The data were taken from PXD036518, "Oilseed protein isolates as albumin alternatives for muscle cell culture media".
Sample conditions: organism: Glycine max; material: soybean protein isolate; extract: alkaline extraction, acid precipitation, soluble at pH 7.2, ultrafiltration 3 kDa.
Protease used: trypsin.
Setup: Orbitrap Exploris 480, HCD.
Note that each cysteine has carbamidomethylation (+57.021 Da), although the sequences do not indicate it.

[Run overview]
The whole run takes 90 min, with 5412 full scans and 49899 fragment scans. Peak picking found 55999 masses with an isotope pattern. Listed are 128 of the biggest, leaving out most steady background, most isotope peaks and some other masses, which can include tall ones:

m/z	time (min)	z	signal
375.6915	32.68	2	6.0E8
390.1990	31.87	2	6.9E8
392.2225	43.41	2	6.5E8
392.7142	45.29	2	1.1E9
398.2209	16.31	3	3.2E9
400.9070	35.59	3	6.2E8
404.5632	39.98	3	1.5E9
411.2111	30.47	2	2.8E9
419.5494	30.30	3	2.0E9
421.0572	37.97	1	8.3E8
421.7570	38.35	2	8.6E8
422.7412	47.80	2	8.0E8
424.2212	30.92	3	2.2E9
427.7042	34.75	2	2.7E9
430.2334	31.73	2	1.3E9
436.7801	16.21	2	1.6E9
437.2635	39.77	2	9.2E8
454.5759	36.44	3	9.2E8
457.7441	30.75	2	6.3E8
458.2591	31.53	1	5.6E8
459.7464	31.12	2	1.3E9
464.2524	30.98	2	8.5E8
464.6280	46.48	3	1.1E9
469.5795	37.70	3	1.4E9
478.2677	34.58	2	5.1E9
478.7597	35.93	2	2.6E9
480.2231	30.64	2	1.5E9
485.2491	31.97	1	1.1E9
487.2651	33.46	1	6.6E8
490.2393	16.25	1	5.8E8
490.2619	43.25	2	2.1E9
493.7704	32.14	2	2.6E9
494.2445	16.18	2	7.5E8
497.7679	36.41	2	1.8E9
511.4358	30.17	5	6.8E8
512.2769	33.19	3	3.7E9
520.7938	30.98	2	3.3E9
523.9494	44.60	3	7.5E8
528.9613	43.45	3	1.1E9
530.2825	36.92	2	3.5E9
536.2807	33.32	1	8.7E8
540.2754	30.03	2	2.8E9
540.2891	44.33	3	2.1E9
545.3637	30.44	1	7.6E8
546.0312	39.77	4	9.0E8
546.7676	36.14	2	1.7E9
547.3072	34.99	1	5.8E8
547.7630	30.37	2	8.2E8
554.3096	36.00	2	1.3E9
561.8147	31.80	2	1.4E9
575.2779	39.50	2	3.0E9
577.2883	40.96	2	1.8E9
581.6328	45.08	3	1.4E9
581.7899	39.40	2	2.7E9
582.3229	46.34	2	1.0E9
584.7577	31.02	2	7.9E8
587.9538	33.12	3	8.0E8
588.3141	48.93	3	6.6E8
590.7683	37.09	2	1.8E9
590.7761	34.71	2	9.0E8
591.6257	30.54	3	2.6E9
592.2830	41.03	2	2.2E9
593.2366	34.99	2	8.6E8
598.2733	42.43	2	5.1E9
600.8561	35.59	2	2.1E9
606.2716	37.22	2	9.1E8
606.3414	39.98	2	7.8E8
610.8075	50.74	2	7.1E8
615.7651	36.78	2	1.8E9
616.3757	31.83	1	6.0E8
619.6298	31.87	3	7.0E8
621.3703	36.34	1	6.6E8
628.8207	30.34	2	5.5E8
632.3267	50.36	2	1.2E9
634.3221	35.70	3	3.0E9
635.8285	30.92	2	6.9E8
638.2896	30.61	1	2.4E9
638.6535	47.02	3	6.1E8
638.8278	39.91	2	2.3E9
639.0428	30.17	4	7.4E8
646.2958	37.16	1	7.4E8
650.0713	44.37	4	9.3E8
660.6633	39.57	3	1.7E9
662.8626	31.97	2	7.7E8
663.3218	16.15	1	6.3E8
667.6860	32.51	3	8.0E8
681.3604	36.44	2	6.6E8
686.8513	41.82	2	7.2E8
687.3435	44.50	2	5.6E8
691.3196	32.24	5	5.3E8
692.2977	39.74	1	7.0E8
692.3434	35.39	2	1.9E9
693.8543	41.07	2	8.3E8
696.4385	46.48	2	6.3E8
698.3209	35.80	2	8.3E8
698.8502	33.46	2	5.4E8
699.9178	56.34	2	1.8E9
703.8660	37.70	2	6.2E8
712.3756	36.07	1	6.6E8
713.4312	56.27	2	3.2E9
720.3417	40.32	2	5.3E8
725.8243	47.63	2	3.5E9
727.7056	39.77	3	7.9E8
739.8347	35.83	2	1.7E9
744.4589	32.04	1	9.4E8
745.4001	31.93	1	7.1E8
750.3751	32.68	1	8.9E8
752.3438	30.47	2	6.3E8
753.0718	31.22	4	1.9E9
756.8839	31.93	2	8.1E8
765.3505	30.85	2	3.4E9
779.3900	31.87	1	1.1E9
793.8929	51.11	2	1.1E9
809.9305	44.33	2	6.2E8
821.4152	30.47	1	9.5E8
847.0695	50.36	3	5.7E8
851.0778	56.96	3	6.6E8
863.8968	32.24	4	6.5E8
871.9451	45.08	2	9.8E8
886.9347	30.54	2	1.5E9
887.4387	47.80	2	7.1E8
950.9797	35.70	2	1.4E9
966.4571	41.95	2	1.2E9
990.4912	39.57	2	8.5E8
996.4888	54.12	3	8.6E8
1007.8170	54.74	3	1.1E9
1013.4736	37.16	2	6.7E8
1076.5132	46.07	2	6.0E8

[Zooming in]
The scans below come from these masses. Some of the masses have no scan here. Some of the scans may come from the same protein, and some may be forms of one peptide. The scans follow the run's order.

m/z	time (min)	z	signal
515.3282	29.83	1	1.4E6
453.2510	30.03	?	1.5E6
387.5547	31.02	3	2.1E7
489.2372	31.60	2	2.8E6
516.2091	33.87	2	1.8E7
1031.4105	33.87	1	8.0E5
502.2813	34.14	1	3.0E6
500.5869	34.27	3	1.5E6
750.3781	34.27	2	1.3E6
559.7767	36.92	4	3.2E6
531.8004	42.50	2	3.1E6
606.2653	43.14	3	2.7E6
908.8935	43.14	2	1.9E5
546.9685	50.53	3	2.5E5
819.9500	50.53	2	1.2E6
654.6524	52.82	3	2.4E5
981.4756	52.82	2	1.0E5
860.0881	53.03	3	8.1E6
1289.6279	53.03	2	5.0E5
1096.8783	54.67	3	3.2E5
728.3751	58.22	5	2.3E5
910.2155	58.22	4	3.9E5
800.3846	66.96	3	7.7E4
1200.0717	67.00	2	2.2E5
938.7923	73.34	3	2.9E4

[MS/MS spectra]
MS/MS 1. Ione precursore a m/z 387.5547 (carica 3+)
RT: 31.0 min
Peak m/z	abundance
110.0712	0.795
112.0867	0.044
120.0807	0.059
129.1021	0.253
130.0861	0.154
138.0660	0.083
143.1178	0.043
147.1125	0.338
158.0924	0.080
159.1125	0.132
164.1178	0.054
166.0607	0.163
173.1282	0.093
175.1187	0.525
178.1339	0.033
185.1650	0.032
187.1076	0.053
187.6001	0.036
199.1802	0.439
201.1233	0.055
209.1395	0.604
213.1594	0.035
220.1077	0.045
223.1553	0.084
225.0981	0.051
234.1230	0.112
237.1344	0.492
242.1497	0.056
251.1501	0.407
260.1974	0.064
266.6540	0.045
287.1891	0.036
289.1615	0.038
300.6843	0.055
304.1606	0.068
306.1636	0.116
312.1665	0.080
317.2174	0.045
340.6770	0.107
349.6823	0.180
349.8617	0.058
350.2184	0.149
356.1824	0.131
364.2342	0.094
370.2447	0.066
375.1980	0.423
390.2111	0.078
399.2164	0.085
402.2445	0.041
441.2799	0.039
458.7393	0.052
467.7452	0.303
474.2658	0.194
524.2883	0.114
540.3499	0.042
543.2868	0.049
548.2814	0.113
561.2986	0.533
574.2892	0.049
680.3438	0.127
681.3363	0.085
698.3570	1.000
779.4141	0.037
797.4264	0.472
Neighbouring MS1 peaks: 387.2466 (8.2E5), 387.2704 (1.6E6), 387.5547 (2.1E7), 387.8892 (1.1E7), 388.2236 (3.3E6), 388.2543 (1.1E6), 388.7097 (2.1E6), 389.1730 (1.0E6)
Putative IDs:
1) LLHVHSVAER 0.99
From: Ferritin (SFERH-2, I1J7H3)
Marked peaks: 110.0712 (imm(H)) | 112.0867 (imm(R-NH3)) | 158.0924 (y_1-NH3) | 159.1125 (internal-SV-CO) | 175.1187 (y_1) | 187.1076 (internal-SV) | 199.1802 (a_2) | 209.1395 (internal-HV-CO) | 223.1553 (internal-LH-CO) | 225.0981 (internal-HS) | 237.1344 (internal-HV) | 251.1501 (internal-LH) | 300.6843 (b_5++) | 304.1606 (y_2) | 312.1665 (y_8+++) | 340.6770 (y_6-H2O++) | 349.6823 (y_6++) | 349.8617 (y_9+++) | 350.2184 (internal-LHV) | 364.2342 (b_3) | 375.1980 (y_3) | 390.2111 (y_7-H2O++) | 399.2164 (y_7++) | 458.7393 (y_8-H2O++) | 467.7452 (y_8++) | 474.2658 (y_4) | 524.2883 (y_9++) | 543.2868 (y_5-H2O) | 561.2986 (y_5) | 680.3438 (y_6-H2O) | 681.3363 (y_6-NH3) | 698.3570 (y_6) | 779.4141 (y_7-H2O) | 797.4264 (y_7)

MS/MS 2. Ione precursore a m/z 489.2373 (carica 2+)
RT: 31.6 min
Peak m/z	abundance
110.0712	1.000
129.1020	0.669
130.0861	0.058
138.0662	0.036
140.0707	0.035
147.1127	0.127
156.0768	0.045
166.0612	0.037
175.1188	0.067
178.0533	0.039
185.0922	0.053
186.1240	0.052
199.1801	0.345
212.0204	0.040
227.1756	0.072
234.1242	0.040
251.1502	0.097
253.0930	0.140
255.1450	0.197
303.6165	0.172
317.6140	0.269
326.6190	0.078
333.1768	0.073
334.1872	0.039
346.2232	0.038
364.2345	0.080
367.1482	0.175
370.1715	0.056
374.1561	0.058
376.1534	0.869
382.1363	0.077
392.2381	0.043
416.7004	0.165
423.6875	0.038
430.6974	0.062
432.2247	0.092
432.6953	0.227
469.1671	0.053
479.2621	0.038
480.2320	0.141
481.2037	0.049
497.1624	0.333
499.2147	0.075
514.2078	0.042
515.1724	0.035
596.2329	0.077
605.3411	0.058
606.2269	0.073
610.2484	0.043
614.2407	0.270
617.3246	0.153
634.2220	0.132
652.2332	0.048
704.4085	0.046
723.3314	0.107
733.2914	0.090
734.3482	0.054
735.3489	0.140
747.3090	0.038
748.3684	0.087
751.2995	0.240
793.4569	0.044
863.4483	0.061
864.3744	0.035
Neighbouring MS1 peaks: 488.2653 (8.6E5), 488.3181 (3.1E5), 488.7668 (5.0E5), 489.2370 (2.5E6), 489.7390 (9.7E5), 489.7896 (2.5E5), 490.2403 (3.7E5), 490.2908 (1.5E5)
Putative IDs:
1) LLHDEDHV 0.99
From: Ferritin (SFERH-2, I1J7H3)
Marked peaks: 110.0712 (imm(H)) | 199.1801 (a_2) | 227.1756 (b_2) | 251.1502 (internal-LH) | 253.0930 (internal-HD) | 255.1450 (y_2) | 346.2232 (b_3-H2O) | 364.2345 (b_3) | 367.1482 (y_6-H2O++) | 370.1715 (y_3) | 376.1534 (y_6++) | 382.1363 (internal-HDE) | 423.6875 (y_7-H2O++) | 430.6974 (b_7++) | 432.6953 (y_7++) | 479.2621 (b_4) | 480.2320 (parent-H2O++) | 481.2037 (y_4-H2O) | 497.1624 (internal-HDED) | 499.2147 (y_4) | 596.2329 (y_5-H2O) | 614.2407 (y_5) | 723.3314 (b_6) | 733.2914 (y_6-H2O) | 751.2995 (y_6)

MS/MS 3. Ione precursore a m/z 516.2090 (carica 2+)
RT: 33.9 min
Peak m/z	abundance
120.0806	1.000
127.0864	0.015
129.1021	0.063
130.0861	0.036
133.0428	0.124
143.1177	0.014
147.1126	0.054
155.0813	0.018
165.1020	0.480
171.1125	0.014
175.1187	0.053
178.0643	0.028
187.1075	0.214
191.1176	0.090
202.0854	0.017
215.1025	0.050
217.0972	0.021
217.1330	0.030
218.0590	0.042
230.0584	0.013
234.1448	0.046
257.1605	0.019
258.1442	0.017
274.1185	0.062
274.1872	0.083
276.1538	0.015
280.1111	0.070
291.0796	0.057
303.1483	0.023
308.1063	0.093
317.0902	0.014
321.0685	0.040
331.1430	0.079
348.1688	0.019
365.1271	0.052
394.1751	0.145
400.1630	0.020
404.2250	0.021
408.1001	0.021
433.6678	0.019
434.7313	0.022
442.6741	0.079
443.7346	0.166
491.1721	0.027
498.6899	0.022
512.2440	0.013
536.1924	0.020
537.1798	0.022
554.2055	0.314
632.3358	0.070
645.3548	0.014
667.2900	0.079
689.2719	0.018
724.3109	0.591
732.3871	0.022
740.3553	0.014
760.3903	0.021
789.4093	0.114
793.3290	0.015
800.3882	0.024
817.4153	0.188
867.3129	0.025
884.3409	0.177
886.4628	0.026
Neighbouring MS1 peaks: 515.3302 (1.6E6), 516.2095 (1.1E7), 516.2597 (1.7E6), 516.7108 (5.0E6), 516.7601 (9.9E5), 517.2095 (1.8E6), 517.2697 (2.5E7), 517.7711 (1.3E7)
Putative IDs:
1) FCGICCSK 0.99
From: Snakin-1 (C6T0H2)
Marked peaks: 120.0806 (imm(F)) | 129.1021 (y_1-H2O) | 130.0861 (y_1-NH3) | 133.0428 (imm(C(cam))) | 143.1177 (internal-GI-CO) | 147.1126 (y_1) | 171.1125 (internal-GI) | 218.0590 (internal-CG) | 234.1448 (y_2) | 280.1111 (a_2) | 308.1063 (b_2) | 321.0685 (internal-CC) | 331.1430 (internal-CGI) | 365.1271 (b_3) | 394.1751 (y_3) | 408.1001 (internal-CCS) | 433.6678 (y_7-H2O++) | 442.6741 (y_7++) | 491.1721 (internal-CGIC) | 536.1924 (y_4-H2O) | 537.1798 (y_4-NH3) | 554.2055 (y_4) | 667.2900 (y_5) | 724.3109 (y_6) | 867.3129 (y_7-NH3) | 884.3409 (y_7)

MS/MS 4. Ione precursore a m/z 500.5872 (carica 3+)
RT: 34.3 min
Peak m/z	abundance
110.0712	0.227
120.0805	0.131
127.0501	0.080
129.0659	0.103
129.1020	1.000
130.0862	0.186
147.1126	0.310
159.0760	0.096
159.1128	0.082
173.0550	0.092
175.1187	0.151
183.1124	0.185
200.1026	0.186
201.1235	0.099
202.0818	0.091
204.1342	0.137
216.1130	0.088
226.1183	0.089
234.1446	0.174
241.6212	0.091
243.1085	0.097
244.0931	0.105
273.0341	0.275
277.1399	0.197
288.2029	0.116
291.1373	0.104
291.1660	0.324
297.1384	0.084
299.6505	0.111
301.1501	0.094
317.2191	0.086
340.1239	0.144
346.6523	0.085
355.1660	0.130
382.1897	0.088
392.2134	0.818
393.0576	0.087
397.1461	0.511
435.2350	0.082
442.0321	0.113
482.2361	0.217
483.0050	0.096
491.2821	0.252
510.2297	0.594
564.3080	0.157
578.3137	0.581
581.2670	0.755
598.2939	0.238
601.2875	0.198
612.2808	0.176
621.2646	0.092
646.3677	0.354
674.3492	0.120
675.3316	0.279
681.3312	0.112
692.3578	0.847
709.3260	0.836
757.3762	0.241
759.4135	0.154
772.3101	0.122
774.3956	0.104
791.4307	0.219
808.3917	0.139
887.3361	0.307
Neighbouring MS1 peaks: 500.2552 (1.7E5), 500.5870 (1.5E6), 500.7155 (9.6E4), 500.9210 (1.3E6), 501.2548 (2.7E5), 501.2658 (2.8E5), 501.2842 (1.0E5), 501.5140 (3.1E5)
Putative IDs:
1) DSHGIAQVNSVTGSK 0.99
From: Small ribosomal subunit protein uS15 (RPS13, P62302)
Marked peaks: 110.0712 (imm(H)) | 129.1020 (y_1-H2O) | 130.0862 (y_1-NH3) | 147.1126 (y_1) | 159.0760 (internal-TG) | 183.1124 (internal-VT-H2O) | 200.1026 (internal-AQ) | 201.1235 (internal-VT) | 202.0818 (internal-NS) | 234.1446 (y_2) | 291.1373 (b_6++) | 291.1660 (y_3) | 301.1501 (internal-VNS) | 340.1239 (b_3) | 346.6523 (b_7-NH3++) | 355.1660 (b_7++) | 392.2134 (y_4) | 397.1461 (b_4) | 482.2361 (a_5) | 491.2821 (y_5) | 510.2297 (b_5) | 578.3137 (y_6) | 581.2670 (b_6) | 674.3492 (y_7-H2O) | 675.3316 (y_7-NH3) | 681.3312 (a_7) | 692.3578 (y_7) | 709.3260 (b_7) | 774.3956 (y_8-NH3) | 791.4307 (y_8) | 808.3917 (b_8)

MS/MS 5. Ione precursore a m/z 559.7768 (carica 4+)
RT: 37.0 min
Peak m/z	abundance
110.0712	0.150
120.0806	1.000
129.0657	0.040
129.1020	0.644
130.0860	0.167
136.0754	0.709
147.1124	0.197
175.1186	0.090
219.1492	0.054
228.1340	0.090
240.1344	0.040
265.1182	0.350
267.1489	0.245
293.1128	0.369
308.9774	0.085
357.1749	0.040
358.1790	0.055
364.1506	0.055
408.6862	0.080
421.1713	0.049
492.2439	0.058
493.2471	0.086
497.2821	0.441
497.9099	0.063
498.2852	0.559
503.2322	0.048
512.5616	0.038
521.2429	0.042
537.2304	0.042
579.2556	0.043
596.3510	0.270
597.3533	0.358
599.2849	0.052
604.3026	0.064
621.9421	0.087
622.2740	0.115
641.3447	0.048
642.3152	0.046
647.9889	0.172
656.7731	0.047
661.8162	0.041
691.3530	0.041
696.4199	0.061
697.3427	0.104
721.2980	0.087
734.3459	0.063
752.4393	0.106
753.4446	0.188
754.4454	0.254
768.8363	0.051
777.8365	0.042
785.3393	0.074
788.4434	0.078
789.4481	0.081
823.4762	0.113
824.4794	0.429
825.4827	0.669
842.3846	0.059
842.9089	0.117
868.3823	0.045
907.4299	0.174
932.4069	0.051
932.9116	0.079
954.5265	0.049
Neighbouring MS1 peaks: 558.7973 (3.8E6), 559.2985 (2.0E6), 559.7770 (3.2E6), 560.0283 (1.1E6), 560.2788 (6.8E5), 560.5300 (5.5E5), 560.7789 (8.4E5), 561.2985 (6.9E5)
Putative IDs:
1) FFKESSEEEREHAEQLIK 0.90
From: Ferritin (SFERH-2, I1J7H3)
Marked peaks: 110.0712 (imm(H)) | 120.0806 (imm(F)) | 129.1020 (y_1-H2O) | 130.0860 (y_1-NH3) | 147.1124 (y_1) | 267.1489 (a_2) | 492.2439 (internal-FKES) | 512.5616 (b_12+++) | 579.2556 (b_14+++) | 621.9421 (b_15+++) | 622.2740 (b_15+++ M+1) | 647.9889 (y_16+++) | 691.3530 (y_11++) | 842.9089 (y_14++) | 868.3823 (b_14++) | 907.4299 (y_15++) | 932.4069 (b_15++) | 932.9116 (b_15++ M+1)
Likely co-fragmented peptide: YEAGVVPPGAR, 2+, precursor 558.30. Ions: 175.1186 (y_1) | 293.1128 (b_2) | 364.1506 (b_3) | 421.1713 (b_4) | 497.2821 (y_5) | 596.3510 (y_6) | 752.4393 (y_8) | 823.4762 (y_9)

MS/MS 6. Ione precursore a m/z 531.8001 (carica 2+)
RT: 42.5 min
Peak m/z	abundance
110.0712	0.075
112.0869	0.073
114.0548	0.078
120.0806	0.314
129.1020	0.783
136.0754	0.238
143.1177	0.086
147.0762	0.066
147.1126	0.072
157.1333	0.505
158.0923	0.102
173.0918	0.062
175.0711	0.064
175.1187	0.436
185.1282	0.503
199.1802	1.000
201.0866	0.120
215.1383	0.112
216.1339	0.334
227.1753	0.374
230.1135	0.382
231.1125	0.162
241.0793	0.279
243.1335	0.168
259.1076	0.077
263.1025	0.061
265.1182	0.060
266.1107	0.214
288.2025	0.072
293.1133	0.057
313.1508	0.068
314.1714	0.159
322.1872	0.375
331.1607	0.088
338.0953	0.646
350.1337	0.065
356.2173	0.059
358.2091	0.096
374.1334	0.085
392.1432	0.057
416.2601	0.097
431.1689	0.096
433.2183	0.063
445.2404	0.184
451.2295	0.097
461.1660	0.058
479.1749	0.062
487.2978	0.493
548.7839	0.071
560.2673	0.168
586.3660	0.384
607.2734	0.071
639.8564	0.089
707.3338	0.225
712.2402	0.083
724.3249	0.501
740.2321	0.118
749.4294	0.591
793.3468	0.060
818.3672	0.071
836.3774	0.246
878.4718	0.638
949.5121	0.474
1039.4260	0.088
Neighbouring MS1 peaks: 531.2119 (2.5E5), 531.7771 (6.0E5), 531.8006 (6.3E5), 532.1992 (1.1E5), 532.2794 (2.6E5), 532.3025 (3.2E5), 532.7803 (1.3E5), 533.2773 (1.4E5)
Putative IDs:
1) IAEYVAQLR 0.99
From: Ferritin (SFERH-2, I1J7H3)
Marked peaks: 112.0869 (imm(R-NH3)) | 136.0754 (imm(Y)) | 157.1333 (a_2) | 158.0923 (y_1-NH3) | 175.1187 (y_1) | 185.1282 (b_2) | 288.2025 (y_2) | 314.1714 (b_3) | 416.2601 (y_3) | 487.2978 (y_4) | 586.3660 (y_5) | 749.4294 (y_6) | 878.4718 (y_7) | 949.5121 (y_8)

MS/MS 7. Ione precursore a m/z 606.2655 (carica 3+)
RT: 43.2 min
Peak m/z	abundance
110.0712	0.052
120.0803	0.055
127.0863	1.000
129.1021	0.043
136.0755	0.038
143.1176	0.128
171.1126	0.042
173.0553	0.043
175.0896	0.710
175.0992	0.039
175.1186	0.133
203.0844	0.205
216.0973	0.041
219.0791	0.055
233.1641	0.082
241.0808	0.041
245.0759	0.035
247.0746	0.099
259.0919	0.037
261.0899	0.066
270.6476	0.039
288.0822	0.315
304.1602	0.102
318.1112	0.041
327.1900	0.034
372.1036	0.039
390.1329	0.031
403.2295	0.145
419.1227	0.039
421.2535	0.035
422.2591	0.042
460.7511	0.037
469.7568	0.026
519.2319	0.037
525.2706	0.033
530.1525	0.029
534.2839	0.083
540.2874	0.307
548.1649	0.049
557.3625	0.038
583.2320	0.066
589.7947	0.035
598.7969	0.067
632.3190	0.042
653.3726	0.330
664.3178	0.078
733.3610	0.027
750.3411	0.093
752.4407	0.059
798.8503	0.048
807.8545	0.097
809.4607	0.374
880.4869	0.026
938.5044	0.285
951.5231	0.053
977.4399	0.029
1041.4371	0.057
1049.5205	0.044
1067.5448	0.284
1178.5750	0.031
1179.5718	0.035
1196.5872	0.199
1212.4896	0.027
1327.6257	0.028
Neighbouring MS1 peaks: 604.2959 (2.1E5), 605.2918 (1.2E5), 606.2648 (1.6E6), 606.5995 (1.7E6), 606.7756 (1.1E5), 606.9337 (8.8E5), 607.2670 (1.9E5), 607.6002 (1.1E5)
Putative IDs:
1) AMDGDMEEEGVLHVER 0.99
From: 35 kDa seed maturation protein (pGmPM18, Q9ZTY1)
Marked peaks: 110.0712 (imm(H)) | 173.0553 (internal-DG) | 175.0896 (a_2) | 175.1186 (y_1) | 203.0844 (b_2) | 219.0791 (internal-MD-CO) | 241.0808 (internal-EE-H2O) | 247.0746 (internal-MD) | 259.0919 (internal-EE) | 261.0899 (internal-ME) | 270.6476 (y_4++) | 288.0822 (internal-DGD) | 304.1602 (y_2) | 318.1112 (b_3) | 327.1900 (y_5++) | 390.1329 (internal-MEE) | 403.2295 (y_3) | 419.1227 (internal-MDGD) | 460.7511 (y_8-H2O++) | 469.7568 (y_8++) | 525.2706 (y_9-H2O++) | 540.2874 (y_4) | 589.7947 (y_10-H2O++) | 598.7969 (y_10++) | 653.3726 (y_5) | 664.3178 (y_11++) | 750.3411 (y_13++) | 752.4407 (y_6) | 798.8503 (y_14-H2O++) | 807.8545 (y_14++) | 809.4607 (y_7) | 938.5044 (y_8) | 1067.5448 (y_9) | 1178.5750 (y_10-H2O) | 1179.5718 (y_10-NH3) | 1196.5872 (y_10) | 1327.6257 (y_11)

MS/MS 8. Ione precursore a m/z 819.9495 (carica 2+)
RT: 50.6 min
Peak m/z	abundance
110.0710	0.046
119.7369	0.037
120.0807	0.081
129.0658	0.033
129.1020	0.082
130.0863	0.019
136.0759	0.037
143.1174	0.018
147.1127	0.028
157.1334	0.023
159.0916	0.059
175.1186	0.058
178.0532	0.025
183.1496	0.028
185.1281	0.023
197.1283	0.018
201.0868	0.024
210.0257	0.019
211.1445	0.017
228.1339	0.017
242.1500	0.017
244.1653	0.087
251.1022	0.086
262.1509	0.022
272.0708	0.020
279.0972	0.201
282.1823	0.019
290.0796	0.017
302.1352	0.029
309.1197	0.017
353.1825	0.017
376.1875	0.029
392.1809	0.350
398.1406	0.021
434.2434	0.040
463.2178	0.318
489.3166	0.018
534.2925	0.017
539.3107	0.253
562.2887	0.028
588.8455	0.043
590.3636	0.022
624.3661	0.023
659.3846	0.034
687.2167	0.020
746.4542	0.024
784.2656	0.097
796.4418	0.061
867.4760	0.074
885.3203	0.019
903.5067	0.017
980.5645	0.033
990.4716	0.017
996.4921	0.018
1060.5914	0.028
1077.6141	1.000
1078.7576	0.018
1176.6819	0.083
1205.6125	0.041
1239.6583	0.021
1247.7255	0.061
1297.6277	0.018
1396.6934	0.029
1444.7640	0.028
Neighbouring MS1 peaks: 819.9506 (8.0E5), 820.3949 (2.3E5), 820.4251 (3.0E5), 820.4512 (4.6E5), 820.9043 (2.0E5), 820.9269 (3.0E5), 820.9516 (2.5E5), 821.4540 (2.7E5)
Putative IDs:
1) DYLAVPIAHNVSLAR 0.99
From: Ferritin (SFERH-2, I1J7H3)
Marked peaks: 110.0710 (imm(H)) | 136.0759 (imm(Y)) | 157.1334 (internal-LA-CO) | 175.1186 (y_1) | 183.1496 (internal-PI-CO) | 185.1281 (internal-LA) | 197.1283 (internal-VP) | 211.1445 (internal-PI) | 251.1022 (a_2) | 279.0972 (b_2) | 282.1823 (internal-PIA) | 392.1809 (b_3) | 434.2434 (y_8++) | 463.2178 (b_4) | 534.2925 (a_5) | 539.3107 (y_10++) | 562.2887 (b_5) | 588.8455 (y_11++) | 624.3661 (y_12++) | 659.3846 (y_6) | 796.4418 (y_7) | 867.4760 (y_8) | 980.5645 (y_9) | 1060.5914 (y_10-NH3) | 1077.6141 (y_10) | 1176.6819 (y_11) | 1247.7255 (y_12)

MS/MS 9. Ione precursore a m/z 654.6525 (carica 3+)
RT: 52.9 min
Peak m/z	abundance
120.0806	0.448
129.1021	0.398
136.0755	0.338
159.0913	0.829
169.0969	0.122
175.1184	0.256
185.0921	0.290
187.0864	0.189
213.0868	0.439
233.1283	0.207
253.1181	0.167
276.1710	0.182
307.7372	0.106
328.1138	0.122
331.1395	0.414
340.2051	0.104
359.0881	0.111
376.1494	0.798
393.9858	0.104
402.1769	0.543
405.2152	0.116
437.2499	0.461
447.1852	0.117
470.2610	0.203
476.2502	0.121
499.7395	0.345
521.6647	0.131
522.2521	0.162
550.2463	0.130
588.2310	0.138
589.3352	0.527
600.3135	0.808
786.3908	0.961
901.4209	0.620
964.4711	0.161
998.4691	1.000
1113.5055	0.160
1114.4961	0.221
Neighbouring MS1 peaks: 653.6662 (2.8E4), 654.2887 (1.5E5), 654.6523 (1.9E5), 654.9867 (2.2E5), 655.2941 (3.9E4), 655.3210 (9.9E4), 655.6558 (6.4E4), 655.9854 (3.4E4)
Putative IDs:
1) FKELAPYDPDWYYVR 0.99
From: 40S ribosomal protein S19 (LOC100499800, I1JW21)
Marked peaks: 120.0806 (imm(F)) | 136.0755 (imm(Y)) | 159.0913 (imm(W)) | 169.0969 (internal-AP) | 175.1184 (y_1) | 185.0921 (internal-DP-CO) | 213.0868 (internal-DP) | 276.1710 (b_2) | 328.1138 (internal-DPD) | 376.1494 (internal-PYD) | 405.2152 (b_3) | 437.2499 (y_3) | 447.1852 (internal-APYD) | 499.7395 (y_7++) | 588.2310 (internal-PYDPD) | 589.3352 (b_5) | 600.3135 (y_4) | 786.3908 (y_5) | 901.4209 (y_6) | 964.4711 (b_8) | 998.4691 (y_7) | 1113.5055 (y_8)

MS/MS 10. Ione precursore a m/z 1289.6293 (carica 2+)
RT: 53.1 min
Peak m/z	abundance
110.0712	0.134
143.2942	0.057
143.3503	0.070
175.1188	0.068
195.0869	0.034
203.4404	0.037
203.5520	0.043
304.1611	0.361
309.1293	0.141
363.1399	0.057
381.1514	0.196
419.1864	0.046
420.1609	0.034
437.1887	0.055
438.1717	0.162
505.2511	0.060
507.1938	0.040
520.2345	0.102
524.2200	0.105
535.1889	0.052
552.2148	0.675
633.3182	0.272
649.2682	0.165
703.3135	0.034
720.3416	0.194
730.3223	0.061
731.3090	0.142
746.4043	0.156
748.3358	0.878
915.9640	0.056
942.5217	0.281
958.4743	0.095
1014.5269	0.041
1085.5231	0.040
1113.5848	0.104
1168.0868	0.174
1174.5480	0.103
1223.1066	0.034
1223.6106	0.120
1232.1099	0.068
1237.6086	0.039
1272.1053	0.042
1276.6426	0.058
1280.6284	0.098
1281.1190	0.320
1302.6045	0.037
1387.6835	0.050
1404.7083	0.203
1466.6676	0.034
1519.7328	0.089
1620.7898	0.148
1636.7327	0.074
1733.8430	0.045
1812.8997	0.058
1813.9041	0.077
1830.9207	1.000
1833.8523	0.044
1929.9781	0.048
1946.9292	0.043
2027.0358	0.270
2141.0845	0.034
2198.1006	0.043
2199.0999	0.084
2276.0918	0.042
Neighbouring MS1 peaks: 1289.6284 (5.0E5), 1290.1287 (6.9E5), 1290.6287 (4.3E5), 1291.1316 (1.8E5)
Putative IDs:
1) DQHGNPVPLTDQYGNPVILTDER 0.99
From: Dehydrin (GmPM12, O23957)
Marked peaks: 110.0712 (imm(H)) | 175.1188 (y_1) | 195.0869 (internal-HG) | 304.1611 (y_2) | 309.1293 (internal-HGN) | 363.1399 (b_3-H2O) | 381.1514 (b_3) | 419.1864 (y_3) | 420.1609 (b_4-H2O) | 437.1887 (internal-QHGN) | 438.1717 (b_4) | 520.2345 (y_4) | 524.2200 (a_5) | 535.1889 (b_5-NH3) | 552.2148 (b_5) | 633.3182 (y_5) | 649.2682 (b_6) | 720.3416 (a_7) | 730.3223 (b_7-H2O) | 731.3090 (b_7-NH3) | 746.4043 (y_6) | 748.3358 (b_7) | 915.9640 (y_16++) | 942.5217 (y_8) | 958.4743 (b_9) | 1113.5848 (y_10) | 1168.0868 (y_21++) | 1174.5480 (b_11) | 1223.1066 (y_22-H2O++) | 1223.6106 (y_22-NH3++) | 1232.1099 (y_22++) | 1276.6426 (y_11) | 1280.6284 (parent-H2O++) | 1281.1190 (parent-NH3++) | 1302.6045 (b_12) | 1387.6835 (y_12-NH3) | 1404.7083 (y_12) | 1519.7328 (y_13) | 1620.7898 (y_14) | 1636.7327 (b_15) | 1812.8997 (y_16-H2O) | 1813.9041 (y_16-NH3) | 1830.9207 (y_16) | 1929.9781 (y_17) | 2027.0358 (y_18) | 2141.0845 (y_19) | 2198.1006 (y_20) | 2199.0999 (y_20 M+1)

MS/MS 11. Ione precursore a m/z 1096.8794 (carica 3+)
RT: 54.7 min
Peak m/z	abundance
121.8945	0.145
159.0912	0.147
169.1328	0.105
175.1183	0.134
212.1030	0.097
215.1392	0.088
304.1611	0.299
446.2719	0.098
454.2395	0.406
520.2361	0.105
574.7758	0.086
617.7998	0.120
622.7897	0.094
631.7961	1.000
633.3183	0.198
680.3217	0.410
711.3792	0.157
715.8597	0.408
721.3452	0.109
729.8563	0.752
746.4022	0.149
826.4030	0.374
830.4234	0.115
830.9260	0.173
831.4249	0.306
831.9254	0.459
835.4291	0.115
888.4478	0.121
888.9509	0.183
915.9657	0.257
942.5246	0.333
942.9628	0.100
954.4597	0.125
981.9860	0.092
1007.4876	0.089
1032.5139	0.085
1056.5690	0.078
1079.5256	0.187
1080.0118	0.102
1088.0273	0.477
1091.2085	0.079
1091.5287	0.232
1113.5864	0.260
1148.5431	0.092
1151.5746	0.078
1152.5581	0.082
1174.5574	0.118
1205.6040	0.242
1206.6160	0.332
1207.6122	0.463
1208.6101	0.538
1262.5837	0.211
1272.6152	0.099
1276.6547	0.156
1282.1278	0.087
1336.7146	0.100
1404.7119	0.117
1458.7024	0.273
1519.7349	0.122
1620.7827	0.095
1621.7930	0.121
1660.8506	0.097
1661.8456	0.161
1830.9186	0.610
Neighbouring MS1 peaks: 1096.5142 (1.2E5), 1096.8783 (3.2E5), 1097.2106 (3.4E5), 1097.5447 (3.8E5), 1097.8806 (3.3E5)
Against scan 10, the neutral mass is about 710.37 Da heavier. The peaks in common include scan 10's y_8, y_10, y_11, y_12, y_13, y_14, y_16 and y_16++. Shifted by that mass: scan 10's b_3 to 1091.5287 (b_9 here), b_4 to 1148.5431 (b_10 here), b_5 to 1262.5837 (b_11 here), b_7 to 1458.7024 (b_13 here).
Putative IDs:
1) [Acetyl]-AEAQLRDQHGNPVPLTDQYGNPVILTDER 0.99
From: Dehydrin (GmPM12, O23957)
Marked peaks: 175.1183 (y_1) | 212.1030 (internal-NP) | 215.1392 (internal-LT) | 304.1611 (y_2) | 520.2361 (y_4) | 574.7758 (b_10++) | 622.7897 (b_11-H2O++) | 631.7961 (b_11++) | 633.3183 (y_5) | 680.3217 (b_12++) | 711.3792 (b_6) | 721.3452 (b_13-NH3++) | 729.8563 (b_13++) | 746.4022 (y_6) | 826.4030 (b_7) | 915.9657 (y_16++) | 942.5246 (y_8) | 942.9628 (b_17++) | 954.4597 (b_8) | 1056.5690 (y_9) | 1079.5256 (b_19-H2O++) | 1080.0118 (b_19-NH3++) | 1091.2085 (parent-NH3+++) | 1091.5287 (b_9) | 1113.5864 (y_10) | 1148.5431 (b_10) | 1262.5837 (b_11) | 1276.6547 (y_11) | 1404.7119 (y_12) | 1458.7024 (b_13) | 1519.7349 (y_13) | 1620.7827 (y_14) | 1621.7930 (y_14 M+1) | 1830.9186 (y_16)

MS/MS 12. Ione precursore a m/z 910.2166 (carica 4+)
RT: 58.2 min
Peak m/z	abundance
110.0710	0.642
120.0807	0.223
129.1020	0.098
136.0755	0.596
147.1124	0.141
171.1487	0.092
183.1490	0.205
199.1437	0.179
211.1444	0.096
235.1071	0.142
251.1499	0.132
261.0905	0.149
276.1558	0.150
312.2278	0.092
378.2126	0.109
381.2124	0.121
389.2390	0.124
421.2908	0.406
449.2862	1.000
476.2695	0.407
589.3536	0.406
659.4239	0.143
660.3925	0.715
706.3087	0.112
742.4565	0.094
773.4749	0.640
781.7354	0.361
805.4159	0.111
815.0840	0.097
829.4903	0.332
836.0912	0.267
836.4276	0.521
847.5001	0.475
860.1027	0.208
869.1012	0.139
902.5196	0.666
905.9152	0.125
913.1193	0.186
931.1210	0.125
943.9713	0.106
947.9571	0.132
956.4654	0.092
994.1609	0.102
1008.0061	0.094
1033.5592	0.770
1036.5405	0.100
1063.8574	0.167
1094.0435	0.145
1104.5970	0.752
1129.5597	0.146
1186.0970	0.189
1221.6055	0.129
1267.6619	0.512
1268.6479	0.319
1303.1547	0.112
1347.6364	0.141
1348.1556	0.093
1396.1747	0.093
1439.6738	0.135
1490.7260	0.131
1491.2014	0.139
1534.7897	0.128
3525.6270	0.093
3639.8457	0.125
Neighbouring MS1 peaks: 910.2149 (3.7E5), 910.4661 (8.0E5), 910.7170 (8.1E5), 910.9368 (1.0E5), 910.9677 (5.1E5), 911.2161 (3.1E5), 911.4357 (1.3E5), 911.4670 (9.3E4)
Putative IDs:
1) VVLHPITSPPSEFEHSEKGDALYAMELALSLEK 0.99
From: Ferritin (SFERH-2, I1J7H3)
Marked peaks: 110.0710 (imm(H)) | 120.0807 (imm(F)) | 129.1020 (y_1-H2O) | 136.0755 (imm(Y)) | 147.1124 (y_1) | 171.1487 (a_2) | 183.1490 (internal-PI-CO) | 199.1437 (b_2) | 211.1444 (internal-PI) | 235.1071 (internal-YA) | 251.1499 (internal-LH) | 261.0905 (internal-ME) | 276.1558 (y_2) | 312.2278 (b_3) | 389.2390 (y_3) | 421.2908 (a_4) | 449.2862 (b_4) | 476.2695 (y_4) | 589.3536 (y_5) | 659.4239 (b_6) | 660.3925 (y_6) | 742.4565 (b_7-H2O) | 773.4749 (y_7) | 829.4903 (b_8-H2O) | 847.5001 (b_8) | 869.1012 (b_24+++) | 902.5196 (y_8) | 931.1210 (y_25+++) | 943.9713 (b_17++) | 1008.0061 (b_18++) | 1033.5592 (y_9) | 1063.8574 (y_29+++) | 1094.0435 (b_20++) | 1104.5970 (y_10) | 1129.5597 (b_21++) | 1186.0970 (b_22++) | 1267.6619 (y_11) | 1303.1547 (b_24++) | 1347.6364 (y_24++) | 1396.1747 (y_25++)

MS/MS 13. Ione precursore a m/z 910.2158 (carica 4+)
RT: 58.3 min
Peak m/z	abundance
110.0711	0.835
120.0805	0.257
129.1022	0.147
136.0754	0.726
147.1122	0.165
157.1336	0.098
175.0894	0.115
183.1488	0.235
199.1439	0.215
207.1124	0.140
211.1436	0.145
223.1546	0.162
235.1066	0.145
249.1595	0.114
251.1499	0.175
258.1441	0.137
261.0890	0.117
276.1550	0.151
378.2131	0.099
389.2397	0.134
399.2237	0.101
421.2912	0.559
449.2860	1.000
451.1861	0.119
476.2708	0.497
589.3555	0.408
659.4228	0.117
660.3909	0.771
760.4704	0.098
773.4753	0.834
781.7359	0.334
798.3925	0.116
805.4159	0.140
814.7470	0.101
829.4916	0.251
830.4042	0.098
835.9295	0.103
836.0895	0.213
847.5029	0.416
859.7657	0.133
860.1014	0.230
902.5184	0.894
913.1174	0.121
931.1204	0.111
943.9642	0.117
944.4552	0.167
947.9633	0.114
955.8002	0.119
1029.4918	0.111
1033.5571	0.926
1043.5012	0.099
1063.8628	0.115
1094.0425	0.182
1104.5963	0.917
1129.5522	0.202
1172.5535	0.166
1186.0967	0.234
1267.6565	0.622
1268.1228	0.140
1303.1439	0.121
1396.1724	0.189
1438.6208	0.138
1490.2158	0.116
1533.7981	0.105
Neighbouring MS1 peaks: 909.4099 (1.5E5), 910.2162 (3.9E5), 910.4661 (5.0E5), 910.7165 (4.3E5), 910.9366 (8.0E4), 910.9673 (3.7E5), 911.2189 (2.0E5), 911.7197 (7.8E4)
The same precursor as scan 12 and at about the same time. Shared peaks include scan 12's y_7, y_8, y_9, y_10, y_11, y_25++, y_25+++ and y_29+++.
Putative IDs:
1) VVLHPITSPPSEFEHSEKGDALYAMELALSLEK 0.99
From: Ferritin (SFERH-2, I1J7H3)
Marked peaks: 110.0711 (imm(H)) | 120.0805 (imm(F)) | 129.1022 (y_1-H2O) | 136.0754 (imm(Y)) | 147.1122 (y_1) | 183.1488 (internal-PI-CO) | 199.1439 (b_2) | 207.1124 (internal-YA-CO) | 211.1436 (internal-PI) | 223.1546 (internal-LH-CO) | 235.1066 (internal-YA) | 251.1499 (internal-LH) | 258.1441 (y_2-H2O) | 261.0890 (internal-ME) | 276.1550 (y_2) | 389.2397 (y_3) | 399.2237 (internal-PITS) | 421.2912 (a_4) | 449.2860 (b_4) | 476.2708 (y_4) | 589.3555 (y_5) | 659.4228 (b_6) | 660.3909 (y_6) | 760.4704 (b_7) | 773.4753 (y_7) | 829.4916 (b_8-H2O) | 835.9295 (b_15++) | 847.5029 (b_8) | 902.5184 (y_8) | 931.1204 (y_25+++) | 943.9642 (b_17++) | 955.8002 (b_26+++) | 1033.5571 (y_9) | 1063.8628 (y_29+++) | 1094.0425 (b_20++) | 1104.5963 (y_10) | 1129.5522 (b_21++) | 1186.0967 (b_22++) | 1267.6565 (y_11) | 1303.1439 (b_24++) | 1396.1724 (y_25++) | 1490.2158 (y_27++) | 1533.7981 (b_14)

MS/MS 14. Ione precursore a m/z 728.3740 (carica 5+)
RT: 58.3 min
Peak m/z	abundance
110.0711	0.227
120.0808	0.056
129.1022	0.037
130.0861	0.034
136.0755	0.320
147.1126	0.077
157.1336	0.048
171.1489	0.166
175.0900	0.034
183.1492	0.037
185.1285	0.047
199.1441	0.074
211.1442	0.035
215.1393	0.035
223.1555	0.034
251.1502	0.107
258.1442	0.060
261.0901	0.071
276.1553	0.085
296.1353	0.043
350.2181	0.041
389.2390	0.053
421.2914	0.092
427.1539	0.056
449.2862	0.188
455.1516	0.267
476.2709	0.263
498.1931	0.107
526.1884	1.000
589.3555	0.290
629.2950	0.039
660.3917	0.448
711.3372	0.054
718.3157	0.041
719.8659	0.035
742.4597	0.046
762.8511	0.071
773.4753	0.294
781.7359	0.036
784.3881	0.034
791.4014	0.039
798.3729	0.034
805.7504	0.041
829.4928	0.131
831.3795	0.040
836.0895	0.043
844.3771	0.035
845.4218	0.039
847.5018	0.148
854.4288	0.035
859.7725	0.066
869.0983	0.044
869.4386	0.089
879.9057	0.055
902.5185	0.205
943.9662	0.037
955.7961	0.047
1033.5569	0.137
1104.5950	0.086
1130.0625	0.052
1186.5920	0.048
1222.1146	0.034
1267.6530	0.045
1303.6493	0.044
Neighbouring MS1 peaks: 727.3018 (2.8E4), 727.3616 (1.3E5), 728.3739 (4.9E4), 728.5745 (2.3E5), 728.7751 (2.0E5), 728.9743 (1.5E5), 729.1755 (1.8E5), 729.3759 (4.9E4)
The same neutral mass as scan 13, at another charge and at about the same time. The peaks in common include scan 13's y_4, y_5, y_6, y_7, y_8, y_9, y_10 and y_11.
Putative IDs:
1) VVLHPITSPPSEFEHSEKGDALYAMELALSLEK 0.90
From: Ferritin (SFERH-2, I1J7H3)
Marked peaks: 110.0711 (imm(H)) | 120.0808 (imm(F)) | 129.1022 (y_1-H2O) | 130.0861 (y_1-NH3) | 136.0755 (imm(Y)) | 147.1126 (y_1) | 157.1336 (internal-AL-CO) | 171.1489 (a_2) | 183.1492 (internal-PI-CO) | 185.1285 (internal-AL) | 199.1441 (b_2) | 211.1442 (internal-PI) | 215.1393 (internal-IT) | 223.1555 (internal-LH-CO) | 251.1502 (internal-LH) | 258.1442 (y_2-H2O) | 261.0901 (internal-ME) | 276.1553 (y_2) | 350.2181 (internal-VLH) | 389.2390 (y_3) | 421.2914 (a_4) | 449.2862 (b_4) | 476.2709 (y_4) | 589.3555 (y_5) | 660.3917 (y_6) | 742.4597 (b_7-H2O) | 773.4753 (y_7) | 829.4928 (b_8-H2O) | 845.4218 (b_23+++) | 847.5018 (b_8) | 869.0983 (b_24+++) | 869.4386 (b_24+++ M+1) | 902.5185 (y_8) | 943.9662 (b_17++) | 955.7961 (b_26+++) | 1033.5569 (y_9) | 1104.5950 (y_10) | 1267.6530 (y_11)

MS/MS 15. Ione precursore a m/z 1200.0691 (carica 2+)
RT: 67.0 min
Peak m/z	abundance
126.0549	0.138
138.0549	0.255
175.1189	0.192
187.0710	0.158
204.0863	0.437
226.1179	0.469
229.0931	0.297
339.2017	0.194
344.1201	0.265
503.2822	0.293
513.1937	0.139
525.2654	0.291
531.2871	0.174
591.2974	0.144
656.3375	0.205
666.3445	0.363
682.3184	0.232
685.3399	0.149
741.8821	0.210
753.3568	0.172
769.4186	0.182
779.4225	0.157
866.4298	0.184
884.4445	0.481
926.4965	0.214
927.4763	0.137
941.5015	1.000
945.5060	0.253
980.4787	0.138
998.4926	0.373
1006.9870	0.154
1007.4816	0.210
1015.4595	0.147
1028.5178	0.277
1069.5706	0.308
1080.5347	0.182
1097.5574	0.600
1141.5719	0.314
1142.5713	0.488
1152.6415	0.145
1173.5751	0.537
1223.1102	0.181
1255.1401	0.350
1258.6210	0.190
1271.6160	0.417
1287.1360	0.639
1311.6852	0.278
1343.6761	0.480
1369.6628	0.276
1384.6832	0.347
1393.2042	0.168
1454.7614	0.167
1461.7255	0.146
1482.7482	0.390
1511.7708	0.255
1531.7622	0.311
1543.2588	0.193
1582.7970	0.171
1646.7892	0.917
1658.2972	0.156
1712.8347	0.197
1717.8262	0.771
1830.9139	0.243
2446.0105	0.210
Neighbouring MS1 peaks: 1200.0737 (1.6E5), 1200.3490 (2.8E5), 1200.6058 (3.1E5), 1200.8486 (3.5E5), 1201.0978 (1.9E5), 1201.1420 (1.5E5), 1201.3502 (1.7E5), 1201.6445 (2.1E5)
Putative IDs:
1) NNDPQLADFIESEFLYEQVK 0.99
From: Ferritin (SFERH-2, I1J7H3)
Marked peaks: 229.0931 (b_2) | 339.2017 (internal-PQL) | 344.1201 (b_3) | 503.2822 (y_4) | 525.2654 (internal-PQLAD) | 666.3445 (y_5) | 682.3184 (b_6) | 753.3568 (b_7) | 779.4225 (y_6) | 926.4965 (y_7) | 1028.5178 (y_17++) | 1142.5713 (y_9) | 1271.6160 (y_10) | 1384.6832 (y_11) | 1531.7622 (y_12) | 1646.7892 (y_13) | 1717.8262 (y_14) | 1830.9139 (y_15)

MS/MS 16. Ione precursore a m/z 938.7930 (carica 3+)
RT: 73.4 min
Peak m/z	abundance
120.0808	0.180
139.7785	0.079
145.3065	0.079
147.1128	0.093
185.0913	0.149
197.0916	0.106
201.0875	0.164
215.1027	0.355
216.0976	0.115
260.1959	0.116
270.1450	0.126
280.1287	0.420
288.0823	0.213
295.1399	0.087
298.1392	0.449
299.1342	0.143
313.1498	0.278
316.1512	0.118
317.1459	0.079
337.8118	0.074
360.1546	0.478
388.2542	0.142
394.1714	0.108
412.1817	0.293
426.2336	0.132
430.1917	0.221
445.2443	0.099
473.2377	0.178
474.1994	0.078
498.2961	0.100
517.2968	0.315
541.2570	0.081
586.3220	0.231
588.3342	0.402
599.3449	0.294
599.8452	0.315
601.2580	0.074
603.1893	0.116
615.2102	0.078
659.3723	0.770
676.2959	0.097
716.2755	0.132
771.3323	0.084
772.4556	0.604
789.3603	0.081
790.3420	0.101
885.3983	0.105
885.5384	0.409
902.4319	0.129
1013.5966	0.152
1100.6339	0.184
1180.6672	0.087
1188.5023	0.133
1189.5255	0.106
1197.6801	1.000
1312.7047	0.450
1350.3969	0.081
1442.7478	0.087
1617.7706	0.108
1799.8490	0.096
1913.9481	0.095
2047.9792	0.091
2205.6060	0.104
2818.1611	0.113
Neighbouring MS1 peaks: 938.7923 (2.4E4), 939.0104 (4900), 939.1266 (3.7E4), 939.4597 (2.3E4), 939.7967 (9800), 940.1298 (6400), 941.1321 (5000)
Putative IDs:
1) [Acetyl]-ATTNPFDLLGDDAEDPSQLIAAEQLK 0.99
From: Hyaluronan/mRNA-binding protein domain-containing protein (LOC100814825, I1N466)
Marked peaks: 120.0808 (imm(F)) | 147.1128 (y_1) | 185.0913 (internal-PS) | 197.0916 (b_2-H2O) | 201.0875 (internal-AE) | 215.1027 (b_2) | 216.0976 (internal-TN) | 260.1959 (y_2) | 288.0823 (internal-GDD) | 295.1399 (internal-TNP-H2O) | 298.1392 (b_3-H2O) | 299.1342 (internal-TTN-H2O) | 313.1498 (internal-TNP) | 316.1512 (b_3) | 317.1459 (internal-TTN) | 360.1546 (internal-PFD) | 388.2542 (y_3) | 412.1817 (b_4-H2O) | 426.2336 (internal-PSQL) | 430.1917 (b_4) | 473.2377 (internal-PFDL) | 474.1994 (internal-NPFD) | 498.2961 (y_9-H2O++) | 517.2968 (y_4) | 586.3220 (internal-PFDLL) | 588.3342 (y_5) | 599.3449 (y_11++) | 599.8452 (y_11++ M+1) | 659.3723 (y_6) | 771.3323 (b_7-H2O) | 772.4556 (y_7) | 885.3983 (b_8-NH3) | 885.5384 (y_8) | 902.4319 (b_8) | 1013.5966 (y_9) | 1100.6339 (y_10) | 1180.6672 (y_11-NH3) | 1197.6801 (y_11) | 1312.7047 (y_12) | 1799.8490 (y_17)

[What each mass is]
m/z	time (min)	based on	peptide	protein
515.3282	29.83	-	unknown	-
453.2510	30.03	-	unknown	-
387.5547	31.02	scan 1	LLHVHSVAER	SFERH-2
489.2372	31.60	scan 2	LLHDEDHV	SFERH-2
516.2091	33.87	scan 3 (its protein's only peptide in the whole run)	FCGICCSK	Snakin-1 (C6T0H2) (rests on one peptide)
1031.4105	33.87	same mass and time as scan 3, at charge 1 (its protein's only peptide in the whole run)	FCGICCSK	Snakin-1 (C6T0H2) (rests on one peptide)
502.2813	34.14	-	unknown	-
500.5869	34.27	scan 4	DSHGIAQVNSVTGSK	RPS13
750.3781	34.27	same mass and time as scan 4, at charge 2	DSHGIAQVNSVTGSK	RPS13
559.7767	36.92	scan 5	FFKESSEEEREHAEQLIK	SFERH-2
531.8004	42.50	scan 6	IAEYVAQLR	SFERH-2
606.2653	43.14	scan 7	AMDGDMEEEGVLHVER	pGmPM18
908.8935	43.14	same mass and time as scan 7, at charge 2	AMDGDMEEEGVLHVER	pGmPM18
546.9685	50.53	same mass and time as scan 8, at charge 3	DYLAVPIAHNVSLAR	SFERH-2
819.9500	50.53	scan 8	DYLAVPIAHNVSLAR	SFERH-2
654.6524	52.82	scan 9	FKELAPYDPDWYYVR	40S ribosomal protein S19 (I1JW21)
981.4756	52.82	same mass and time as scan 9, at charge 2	FKELAPYDPDWYYVR	40S ribosomal protein S19 (I1JW21)
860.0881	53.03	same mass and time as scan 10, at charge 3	DQHGNPVPLTDQYGNPVILTDER	GmPM12
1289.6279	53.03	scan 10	DQHGNPVPLTDQYGNPVILTDER	GmPM12
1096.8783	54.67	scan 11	[Acetyl]-AEAQLRDQHGNPVPLTDQYGNPVILTDER	GmPM12
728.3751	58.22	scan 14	VVLHPITSPPSEFEHSEKGDALYAMELALSLEK	SFERH-2
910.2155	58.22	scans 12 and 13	VVLHPITSPPSEFEHSEKGDALYAMELALSLEK	SFERH-2
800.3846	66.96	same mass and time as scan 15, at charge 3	NNDPQLADFIESEFLYEQVK	SFERH-2
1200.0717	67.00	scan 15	NNDPQLADFIESEFLYEQVK	SFERH-2
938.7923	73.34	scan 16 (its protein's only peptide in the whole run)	[Acetyl]-ATTNPFDLLGDDAEDPSQLIAAEQLK	Hyaluronan/mRNA-binding protein domain-containing protein (I1N466) (rests on one peptide)

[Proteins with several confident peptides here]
- Scans 1, 2, 5, 6, 8, 12, 13, 14 and 15: 7 peptides of Ferritin (SFERH-2, I1J7H3). These scans cover residues 70-84, 129-146, 155-187, 193-222, 227-235 and 250-257 of its 257 residues.
- Scans 10 and 11: 2 peptides of Dehydrin (GmPM12, O23957). These scans cover residues 2-30 of its 166 residues.